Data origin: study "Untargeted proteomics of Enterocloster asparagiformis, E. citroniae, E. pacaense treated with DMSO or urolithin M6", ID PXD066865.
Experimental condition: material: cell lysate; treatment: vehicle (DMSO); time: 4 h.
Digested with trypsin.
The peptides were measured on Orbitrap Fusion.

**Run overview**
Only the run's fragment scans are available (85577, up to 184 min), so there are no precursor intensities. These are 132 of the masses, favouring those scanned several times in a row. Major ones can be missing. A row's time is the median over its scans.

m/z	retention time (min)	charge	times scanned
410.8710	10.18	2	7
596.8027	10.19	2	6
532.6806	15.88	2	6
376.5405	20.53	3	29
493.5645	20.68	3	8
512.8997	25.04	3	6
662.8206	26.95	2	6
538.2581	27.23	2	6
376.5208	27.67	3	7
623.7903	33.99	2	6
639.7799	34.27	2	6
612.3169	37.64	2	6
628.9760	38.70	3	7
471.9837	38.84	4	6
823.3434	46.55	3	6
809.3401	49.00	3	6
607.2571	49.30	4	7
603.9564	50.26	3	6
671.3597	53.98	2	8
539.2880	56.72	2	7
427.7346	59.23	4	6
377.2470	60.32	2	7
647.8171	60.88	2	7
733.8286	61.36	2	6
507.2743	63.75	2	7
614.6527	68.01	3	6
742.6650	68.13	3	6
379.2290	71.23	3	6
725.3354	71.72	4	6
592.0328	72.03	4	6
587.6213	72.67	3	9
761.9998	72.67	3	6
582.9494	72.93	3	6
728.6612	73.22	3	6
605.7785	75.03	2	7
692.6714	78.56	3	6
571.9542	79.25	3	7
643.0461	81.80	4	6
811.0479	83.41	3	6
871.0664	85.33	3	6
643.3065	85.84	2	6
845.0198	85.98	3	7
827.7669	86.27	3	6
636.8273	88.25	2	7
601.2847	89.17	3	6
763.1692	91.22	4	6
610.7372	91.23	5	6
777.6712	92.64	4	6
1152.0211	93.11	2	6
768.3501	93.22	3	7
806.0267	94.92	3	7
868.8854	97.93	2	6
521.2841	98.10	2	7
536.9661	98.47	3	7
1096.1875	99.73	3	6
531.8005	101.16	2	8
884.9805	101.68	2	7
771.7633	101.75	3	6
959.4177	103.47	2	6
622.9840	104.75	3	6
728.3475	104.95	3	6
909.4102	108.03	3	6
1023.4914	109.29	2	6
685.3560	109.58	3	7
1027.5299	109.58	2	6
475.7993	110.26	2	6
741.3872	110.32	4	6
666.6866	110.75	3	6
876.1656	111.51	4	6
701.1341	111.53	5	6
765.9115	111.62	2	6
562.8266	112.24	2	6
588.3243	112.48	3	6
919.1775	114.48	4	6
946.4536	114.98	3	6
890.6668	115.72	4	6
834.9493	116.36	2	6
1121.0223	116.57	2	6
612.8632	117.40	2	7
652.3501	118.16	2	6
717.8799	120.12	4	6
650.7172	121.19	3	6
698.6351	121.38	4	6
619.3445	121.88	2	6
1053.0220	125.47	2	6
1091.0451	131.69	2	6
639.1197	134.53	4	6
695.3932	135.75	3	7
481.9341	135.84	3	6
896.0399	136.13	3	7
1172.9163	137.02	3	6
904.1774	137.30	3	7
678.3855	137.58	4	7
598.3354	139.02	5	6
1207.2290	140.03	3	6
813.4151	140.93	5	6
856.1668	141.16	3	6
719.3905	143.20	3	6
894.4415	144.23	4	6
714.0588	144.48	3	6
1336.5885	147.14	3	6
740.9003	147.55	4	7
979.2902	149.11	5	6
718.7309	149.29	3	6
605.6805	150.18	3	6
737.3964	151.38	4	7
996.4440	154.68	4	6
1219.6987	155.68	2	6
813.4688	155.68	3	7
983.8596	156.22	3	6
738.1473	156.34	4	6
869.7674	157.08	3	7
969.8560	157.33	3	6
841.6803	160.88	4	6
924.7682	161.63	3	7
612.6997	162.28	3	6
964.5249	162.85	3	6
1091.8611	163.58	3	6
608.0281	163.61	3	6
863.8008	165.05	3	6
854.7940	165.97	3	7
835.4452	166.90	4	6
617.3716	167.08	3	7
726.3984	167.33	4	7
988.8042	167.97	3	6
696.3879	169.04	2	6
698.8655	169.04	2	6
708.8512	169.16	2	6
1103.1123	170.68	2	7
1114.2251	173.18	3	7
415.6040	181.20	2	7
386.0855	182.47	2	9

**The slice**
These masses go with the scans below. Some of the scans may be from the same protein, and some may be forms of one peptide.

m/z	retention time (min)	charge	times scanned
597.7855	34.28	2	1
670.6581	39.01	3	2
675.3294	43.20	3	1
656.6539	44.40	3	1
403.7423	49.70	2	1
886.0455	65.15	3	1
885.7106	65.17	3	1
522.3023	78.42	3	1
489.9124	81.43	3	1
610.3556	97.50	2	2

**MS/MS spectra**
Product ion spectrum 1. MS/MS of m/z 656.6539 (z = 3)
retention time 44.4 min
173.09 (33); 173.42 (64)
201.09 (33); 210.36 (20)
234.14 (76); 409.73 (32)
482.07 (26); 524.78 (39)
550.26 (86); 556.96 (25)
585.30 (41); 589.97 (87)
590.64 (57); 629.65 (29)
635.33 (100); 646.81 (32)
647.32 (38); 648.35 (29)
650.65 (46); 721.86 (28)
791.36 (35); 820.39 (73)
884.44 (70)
Call: AEKDTVM[+15.9949]ETEEKEVVSK
Assignment confidence: 0.90
Source protein: Glutamine--tRNA ligase (ABID13_004409, A0AA41K6L9, Enterocloster citroniae)
Peak assignments: 173.09 is a2; 201.09 is b2; 234.14 is y2; 409.73 is y7^2+; 524.78 is y9^2+; 635.33 is precursor-CH4SO^3+; 650.65 is precursor-H2O^3+; 791.36 is b7; 820.39 is y14^2+; 884.44 is y15^2+

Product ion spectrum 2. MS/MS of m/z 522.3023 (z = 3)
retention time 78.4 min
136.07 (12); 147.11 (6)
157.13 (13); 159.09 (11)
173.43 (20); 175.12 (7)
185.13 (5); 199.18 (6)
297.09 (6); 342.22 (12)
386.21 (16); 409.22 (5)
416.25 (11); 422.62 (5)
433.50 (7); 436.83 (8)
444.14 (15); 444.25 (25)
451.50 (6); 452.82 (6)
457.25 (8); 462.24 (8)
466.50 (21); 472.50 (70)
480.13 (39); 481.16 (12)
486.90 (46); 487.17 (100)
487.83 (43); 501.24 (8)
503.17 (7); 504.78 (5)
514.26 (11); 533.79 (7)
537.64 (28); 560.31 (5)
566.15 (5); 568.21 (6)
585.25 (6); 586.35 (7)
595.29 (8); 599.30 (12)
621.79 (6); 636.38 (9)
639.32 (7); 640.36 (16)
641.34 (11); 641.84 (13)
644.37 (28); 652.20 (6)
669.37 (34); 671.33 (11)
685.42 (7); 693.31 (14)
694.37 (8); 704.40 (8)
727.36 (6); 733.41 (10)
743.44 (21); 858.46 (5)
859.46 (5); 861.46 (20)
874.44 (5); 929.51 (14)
Call: VKGTIHWVSIPTAR
Assignment confidence: 0.99
Source protein: a variant or close relative of Glutamine--tRNA ligase (ABID13_004409, A0AA41K6L9, Enterocloster citroniae)
Peak assignments: 159.09 is immonium W; 175.12 is y1; 444.25 is y4; 504.78 is b9^2+; 533.79 is y9^2+; 636.38 is b6; 644.37 is y6; 669.37 is y12^2+; 733.41 is y13^2+; 743.44 is y7; 929.51 is y8

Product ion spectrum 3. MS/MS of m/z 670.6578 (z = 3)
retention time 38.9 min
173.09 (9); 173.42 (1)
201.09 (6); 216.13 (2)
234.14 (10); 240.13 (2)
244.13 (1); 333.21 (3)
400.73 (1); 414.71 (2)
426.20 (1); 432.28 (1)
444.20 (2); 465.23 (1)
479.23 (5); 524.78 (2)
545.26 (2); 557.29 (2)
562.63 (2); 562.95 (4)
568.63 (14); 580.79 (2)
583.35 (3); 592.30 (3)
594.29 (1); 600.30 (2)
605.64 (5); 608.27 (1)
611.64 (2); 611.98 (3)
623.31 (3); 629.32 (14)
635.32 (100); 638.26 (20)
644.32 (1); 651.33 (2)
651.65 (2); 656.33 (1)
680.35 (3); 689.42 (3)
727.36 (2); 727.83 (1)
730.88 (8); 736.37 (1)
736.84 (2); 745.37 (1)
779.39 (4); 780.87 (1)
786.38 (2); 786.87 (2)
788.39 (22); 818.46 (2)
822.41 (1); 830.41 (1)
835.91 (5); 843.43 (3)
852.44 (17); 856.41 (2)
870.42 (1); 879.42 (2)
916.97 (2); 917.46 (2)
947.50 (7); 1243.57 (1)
Call: [+42.0106]-AEKDTVM[+15.9949]ETEEKEVVSK
Assignment confidence: 0.70
Competing matches: AEK[+42.0106]DTVM[+15.9949]ETEEKEVVSK (prob. 0.15)
Localization is not certain.
Source protein: Glutamine--tRNA ligase (ABID13_004409, A0AA41K6L9, Enterocloster citroniae)
Peak assignments for the first candidate: 216.13 is y2-H2O; 234.14 is y2; 333.21 is y3; 400.73 is y7-H2O^2+; 432.28 is y4; 524.78 is y9^2+; 689.42 is y6; 818.46 is y7; 947.50 is y8

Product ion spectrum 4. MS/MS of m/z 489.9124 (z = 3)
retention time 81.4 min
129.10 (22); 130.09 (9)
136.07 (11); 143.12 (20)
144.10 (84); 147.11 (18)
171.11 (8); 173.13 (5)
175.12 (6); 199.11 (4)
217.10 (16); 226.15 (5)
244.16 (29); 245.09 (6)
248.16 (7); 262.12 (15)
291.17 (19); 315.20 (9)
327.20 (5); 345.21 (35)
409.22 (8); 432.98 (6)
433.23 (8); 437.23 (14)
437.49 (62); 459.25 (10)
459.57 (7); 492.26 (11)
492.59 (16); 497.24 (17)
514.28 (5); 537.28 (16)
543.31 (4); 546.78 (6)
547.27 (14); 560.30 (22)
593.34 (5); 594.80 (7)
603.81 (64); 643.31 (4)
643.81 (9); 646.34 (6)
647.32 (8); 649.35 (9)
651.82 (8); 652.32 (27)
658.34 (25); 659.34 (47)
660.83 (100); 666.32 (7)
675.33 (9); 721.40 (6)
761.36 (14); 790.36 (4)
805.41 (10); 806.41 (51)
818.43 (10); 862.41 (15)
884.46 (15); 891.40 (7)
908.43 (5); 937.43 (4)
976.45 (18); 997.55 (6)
Call: FNLRFDDTNPTK
Assignment confidence: 0.99
Source protein: Glutamine--tRNA ligase (ABID13_004409, A0AA41K6L9, Enterocloster citroniae)
Peak assignments: 129.10 is y1-H2O; 130.09 is y1-NH3; 147.11 is y1; 245.09 is b2-NH3; 248.16 is y2; 262.12 is b2; 327.20 is y3-H2O; 345.21 is y3; 459.25 is y4; 514.28 is b4-NH3; 547.27 is y9^2+; 560.30 is y5; 594.80 is y10-H2O^2+; 603.81 is y10^2+; 651.82 is y11-H2O^2+; 652.32 is b11-H2O^2+; 660.83 is y11^2+; 675.33 is y6; 790.36 is y7; 891.40 is b7-NH3; 908.43 is b7; 937.43 is y8
Likely interfering peptide: GIDGKIYAIQYAR, charge 3, m/z 489.94; its peaks: 171.11 is b2; 175.12 is y1; 409.22 is y3; 537.28 is y4; 721.40 is y6; 884.46 is y7; 997.55 is y8

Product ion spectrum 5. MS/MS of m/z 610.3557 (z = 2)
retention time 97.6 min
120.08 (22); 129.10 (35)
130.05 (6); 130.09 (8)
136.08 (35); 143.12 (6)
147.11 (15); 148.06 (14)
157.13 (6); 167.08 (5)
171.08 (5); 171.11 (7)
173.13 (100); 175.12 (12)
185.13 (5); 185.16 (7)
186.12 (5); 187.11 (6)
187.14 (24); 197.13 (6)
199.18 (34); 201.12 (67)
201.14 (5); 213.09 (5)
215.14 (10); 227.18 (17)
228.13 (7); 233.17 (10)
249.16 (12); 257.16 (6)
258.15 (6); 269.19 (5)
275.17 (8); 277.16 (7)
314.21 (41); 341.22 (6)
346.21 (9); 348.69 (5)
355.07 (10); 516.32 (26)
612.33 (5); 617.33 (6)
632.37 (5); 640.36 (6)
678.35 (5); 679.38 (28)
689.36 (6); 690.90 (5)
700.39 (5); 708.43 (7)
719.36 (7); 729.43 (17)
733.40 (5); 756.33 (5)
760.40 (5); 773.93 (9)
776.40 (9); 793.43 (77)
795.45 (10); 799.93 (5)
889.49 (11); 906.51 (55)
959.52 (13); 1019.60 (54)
Call: SILLNYGLAQK
Assignment confidence: 0.99
Source protein: Glutamine--tRNA ligase (ABID13_004409, A0AA41K6L9, Enterocloster citroniae)
Peak assignments: 129.10 is y1-H2O; 130.09 is y1-NH3; 136.08 is immonium Y; 143.12 is int(GL-CO); 147.11 is y1; 157.13 is int(LA-CO); 171.11 is int(GL); 173.13 is a2; 185.13 is int(LA); 199.18 is int(IL-CO); 201.12 is b2; 227.18 is int(IL); 228.13 is int(LN); 257.16 is y2-H2O; 258.15 is y2-NH3; 275.17 is y2; 314.21 is b3; 341.22 is int(LLN); 346.21 is y3; 516.32 is y5; 679.38 is y6; 776.40 is y7-NH3; 793.43 is y7; 889.49 is y8-NH3; 906.51 is y8; 1019.60 is y9

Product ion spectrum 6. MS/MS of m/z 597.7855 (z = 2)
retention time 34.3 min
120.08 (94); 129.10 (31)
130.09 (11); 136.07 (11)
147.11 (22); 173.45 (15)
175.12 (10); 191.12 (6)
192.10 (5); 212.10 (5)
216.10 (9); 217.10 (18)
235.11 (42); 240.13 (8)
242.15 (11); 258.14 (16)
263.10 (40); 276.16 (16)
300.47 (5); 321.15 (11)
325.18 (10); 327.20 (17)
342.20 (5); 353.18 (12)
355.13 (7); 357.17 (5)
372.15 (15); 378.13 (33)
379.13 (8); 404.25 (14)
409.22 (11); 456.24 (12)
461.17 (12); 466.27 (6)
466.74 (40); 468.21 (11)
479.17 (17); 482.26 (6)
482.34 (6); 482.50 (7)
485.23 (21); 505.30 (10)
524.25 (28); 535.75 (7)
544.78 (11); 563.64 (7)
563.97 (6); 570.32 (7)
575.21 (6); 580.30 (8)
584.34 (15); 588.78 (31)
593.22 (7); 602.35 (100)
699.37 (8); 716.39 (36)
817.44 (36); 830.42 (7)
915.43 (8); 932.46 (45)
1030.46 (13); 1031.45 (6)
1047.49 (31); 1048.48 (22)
Call: FDDTNPTKEK
Assignment confidence: 0.99
Source protein: Glutamine--tRNA ligase (ABID13_004409, A0AA41K6L9, Enterocloster citroniae)
Peak assignments: 120.08 is immonium F; 129.10 is y1-H2O; 130.09 is y1-NH3; 147.11 is y1; 212.10 is int(NP); 216.10 is int(TN); 235.11 is a2; 258.14 is y2-H2O; 263.10 is b2; 276.16 is y2; 327.20 is int(PTK); 378.13 is b3; 404.25 is y3; 409.22 is y7^2+; 456.24 is int(PTKE); 461.17 is b4-H2O; 466.74 is y8^2+; 479.17 is b4; 505.30 is y4; 524.25 is y9^2+; 575.21 is b5-H2O; 584.34 is y5-H2O; 588.78 is precursor-H2O^2+; 593.22 is b5; 602.35 is y5; 699.37 is y6-NH3; 716.39 is y6; 817.44 is y7; 915.43 is y8-NH3; 932.46 is y8; 1047.49 is y9

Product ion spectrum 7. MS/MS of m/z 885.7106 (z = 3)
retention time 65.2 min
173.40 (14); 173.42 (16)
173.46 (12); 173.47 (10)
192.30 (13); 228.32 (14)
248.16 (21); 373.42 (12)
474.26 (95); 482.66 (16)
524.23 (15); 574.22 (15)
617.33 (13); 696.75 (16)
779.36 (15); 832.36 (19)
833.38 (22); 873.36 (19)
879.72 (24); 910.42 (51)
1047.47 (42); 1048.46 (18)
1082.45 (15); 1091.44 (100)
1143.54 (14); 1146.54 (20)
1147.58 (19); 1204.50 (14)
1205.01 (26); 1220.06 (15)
Call: C[+58.0055]TGC[+58.0055]EKDADGNVTVVHGTYDPETK
Assignment confidence: 0.60
Competing matches: none of these (prob. 0.40)
Source protein: a variant or close relative of Glutamine--tRNA ligase (ABID13_004409, A0AA41K6L9, Enterocloster citroniae), if the peptide is right
Peak assignments: 248.16 is y2; 474.26 is y4; 696.75 is b13-H2O^2+; 873.36 is b16^2+; 879.72 is precursor-H2O^3+; 910.42 is y8; 1047.47 is y9; 1082.45 is b20-H2O^2+; 1091.44 is b20^2+; 1146.54 is y10; 1204.50 is b22^2+; 1205.01 is b22^2+ M+1

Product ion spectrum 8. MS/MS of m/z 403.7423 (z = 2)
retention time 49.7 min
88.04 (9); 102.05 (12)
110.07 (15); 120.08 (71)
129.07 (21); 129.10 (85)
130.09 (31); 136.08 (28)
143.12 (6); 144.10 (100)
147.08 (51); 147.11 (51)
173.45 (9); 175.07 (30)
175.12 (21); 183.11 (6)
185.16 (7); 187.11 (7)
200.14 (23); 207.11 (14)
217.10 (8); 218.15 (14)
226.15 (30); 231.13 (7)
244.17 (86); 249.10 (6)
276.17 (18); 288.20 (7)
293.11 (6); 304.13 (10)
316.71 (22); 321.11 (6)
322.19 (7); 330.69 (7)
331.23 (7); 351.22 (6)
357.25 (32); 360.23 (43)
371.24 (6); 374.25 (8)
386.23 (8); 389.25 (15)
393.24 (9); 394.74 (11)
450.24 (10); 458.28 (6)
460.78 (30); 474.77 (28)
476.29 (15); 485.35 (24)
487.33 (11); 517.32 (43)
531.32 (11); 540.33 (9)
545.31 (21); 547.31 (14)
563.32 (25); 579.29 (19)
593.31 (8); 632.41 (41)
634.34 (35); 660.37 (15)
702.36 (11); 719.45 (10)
Call: SSFKLPK
Assignment confidence: 0.99
Source protein: a variant or close relative of Glutamine--tRNA ligase (ABID13_004409, A0AA41K6L9, Enterocloster citroniae)
Peak assignments: 120.08 is immonium F; 129.10 is y1-H2O; 130.09 is y1-NH3; 147.08 is a2; 147.11 is y1; 175.07 is b2; 226.15 is y2-H2O; 244.17 is y2; 276.17 is int(FK); 304.13 is b3-H2O; 316.71 is y5^2+; 330.69 is b6^2+; 351.22 is y6-H2O^2+; 357.25 is y3; 360.23 is y6^2+; 389.25 is int(FKL); 394.74 is precursor-H2O^2+; 450.24 is b4; 476.29 is int(SFKL); 485.35 is y4; 545.31 is b5-H2O; 563.32 is b5; 632.41 is y5; 660.37 is b6; 719.45 is y6

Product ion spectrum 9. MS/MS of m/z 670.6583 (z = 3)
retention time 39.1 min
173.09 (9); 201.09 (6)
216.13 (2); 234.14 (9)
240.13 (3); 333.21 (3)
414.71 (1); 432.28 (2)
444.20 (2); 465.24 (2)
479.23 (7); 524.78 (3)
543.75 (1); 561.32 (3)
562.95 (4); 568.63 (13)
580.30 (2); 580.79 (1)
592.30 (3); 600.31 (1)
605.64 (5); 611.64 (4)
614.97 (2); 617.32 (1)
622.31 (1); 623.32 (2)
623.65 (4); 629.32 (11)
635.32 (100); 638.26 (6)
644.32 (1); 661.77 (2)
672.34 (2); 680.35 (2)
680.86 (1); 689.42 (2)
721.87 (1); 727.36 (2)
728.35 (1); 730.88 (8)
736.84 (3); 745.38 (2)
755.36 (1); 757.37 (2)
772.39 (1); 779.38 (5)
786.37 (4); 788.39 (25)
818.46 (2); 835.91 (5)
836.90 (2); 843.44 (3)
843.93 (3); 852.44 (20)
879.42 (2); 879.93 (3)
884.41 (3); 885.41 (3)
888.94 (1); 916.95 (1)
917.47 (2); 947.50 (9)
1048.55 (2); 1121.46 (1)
Call: [+42.0106]-AEKDTVM[+15.9949]ETEEKEVVSK
Assignment confidence: 0.80
Competing matches: AEK[+42.0106]DTVM[+15.9949]ETEEKEVVSK (prob. 0.10)
Localization is not certain.
Source protein: Glutamine--tRNA ligase (ABID13_004409, A0AA41K6L9, Enterocloster citroniae)
Peak assignments for the first candidate: 216.13 is y2-H2O; 234.14 is y2; 333.21 is y3; 432.28 is y4; 524.78 is y9^2+; 561.32 is y5; 580.30 is y10-H2O^2+; 580.79 is y10-NH3^2+; 689.42 is y6; 818.46 is y7; 947.50 is y8; 1048.55 is y9

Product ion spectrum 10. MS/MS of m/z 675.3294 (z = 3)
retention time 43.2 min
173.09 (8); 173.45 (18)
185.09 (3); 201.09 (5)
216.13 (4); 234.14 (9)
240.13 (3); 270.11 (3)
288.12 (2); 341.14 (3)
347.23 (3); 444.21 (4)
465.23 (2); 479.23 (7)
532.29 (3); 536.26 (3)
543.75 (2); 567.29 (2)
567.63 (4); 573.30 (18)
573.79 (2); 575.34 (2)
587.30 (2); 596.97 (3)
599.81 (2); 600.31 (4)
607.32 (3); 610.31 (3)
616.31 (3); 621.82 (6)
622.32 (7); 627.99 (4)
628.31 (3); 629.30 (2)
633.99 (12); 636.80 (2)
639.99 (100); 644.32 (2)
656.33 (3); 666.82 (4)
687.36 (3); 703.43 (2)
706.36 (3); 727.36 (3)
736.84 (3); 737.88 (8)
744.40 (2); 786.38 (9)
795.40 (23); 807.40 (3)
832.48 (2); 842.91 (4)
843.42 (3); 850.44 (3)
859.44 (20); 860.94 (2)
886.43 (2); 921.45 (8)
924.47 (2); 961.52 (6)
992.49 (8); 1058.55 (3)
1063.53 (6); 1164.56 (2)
Call: [+42.0106]-AEKDTVM[+15.9949]ETEEKEVISK
Assignment confidence: 0.80
Competing matches: AEK[+42.0106]DTVM[+15.9949]ETEEKEVISK (prob. 0.10)
Localization is not certain.
Source protein: a variant or close relative of Glutamine--tRNA ligase (ABID13_004409, A0AA41K6L9, Enterocloster citroniae)
Peak assignments for the first candidate: 216.13 is y2-H2O; 234.14 is y2; 347.23 is y3; 575.34 is y5; 587.30 is y10-H2O^2+; 703.43 is y6; 832.48 is y7; 961.52 is y8

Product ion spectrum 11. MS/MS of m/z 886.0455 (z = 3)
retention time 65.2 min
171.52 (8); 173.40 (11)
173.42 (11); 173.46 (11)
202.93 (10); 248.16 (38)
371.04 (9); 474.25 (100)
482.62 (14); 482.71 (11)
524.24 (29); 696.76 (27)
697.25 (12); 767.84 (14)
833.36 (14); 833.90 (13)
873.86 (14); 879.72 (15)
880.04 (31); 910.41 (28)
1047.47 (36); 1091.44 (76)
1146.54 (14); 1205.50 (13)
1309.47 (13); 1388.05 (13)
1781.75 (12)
Call: C[+58.0055]TGC[+58.0055]EKDADGNVTVVHGTYDPETK as its M+1 isotope
Assignment confidence: 0.90
Source protein: a variant or close relative of Glutamine--tRNA ligase (ABID13_004409, A0AA41K6L9, Enterocloster citroniae)
Peak assignments: 248.16 is y2; 474.25 is y4; 524.24 is y9^2+; 696.76 is b13-H2O^2+; 697.25 is b13-NH3^2+; 880.04 is precursor-NH3^3+; 910.41 is y8; 1047.47 is y9; 1091.44 is b20^2+; 1146.54 is y10; 1309.47 is b12

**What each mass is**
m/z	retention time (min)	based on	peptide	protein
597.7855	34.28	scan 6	FDDTNPTKEK	Glutamine--tRNA ligase (A0AA41K6L9)
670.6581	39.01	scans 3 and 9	[+42.0106]-AEKDTVM[+15.9949]ETEEKEVVSK (site uncertain)	Glutamine--tRNA ligase (A0AA41K6L9)
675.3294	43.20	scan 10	[+42.0106]-AEKDTVM[+15.9949]ETEEKEVISK (site uncertain)	a variant or close relative of Glutamine--tRNA ligase (A0AA41K6L9)
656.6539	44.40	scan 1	AEKDTVM[+15.9949]ETEEKEVVSK	Glutamine--tRNA ligase (A0AA41K6L9)
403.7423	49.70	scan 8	SSFKLPK	a variant or close relative of Glutamine--tRNA ligase (A0AA41K6L9)
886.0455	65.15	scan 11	C[+58.0055]TGC[+58.0055]EKDADGNVTVVHGTYDPETK as its M+1 isotope	a variant or close relative of Glutamine--tRNA ligase (A0AA41K6L9)
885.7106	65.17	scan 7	C[+58.0055]TGC[+58.0055]EKDADGNVTVVHGTYDPETK (uncertain)	a variant or close relative of Glutamine--tRNA ligase (A0AA41K6L9), if the peptide is right
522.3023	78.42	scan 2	VKGTIHWVSIPTAR	a variant or close relative of Glutamine--tRNA ligase (A0AA41K6L9)
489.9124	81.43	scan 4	FNLRFDDTNPTK	Glutamine--tRNA ligase (A0AA41K6L9)
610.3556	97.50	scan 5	SILLNYGLAQK	Glutamine--tRNA ligase (A0AA41K6L9)

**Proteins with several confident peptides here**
- Scans 1, 2, 3, 4, 5, 6, 8, 9, 10 and 11: 8 peptides of Glutamine--tRNA ligase (ABID13_004409, A0AA41K6L9, Enterocloster citroniae) or of its close relatives. Scan 7 may belong here too.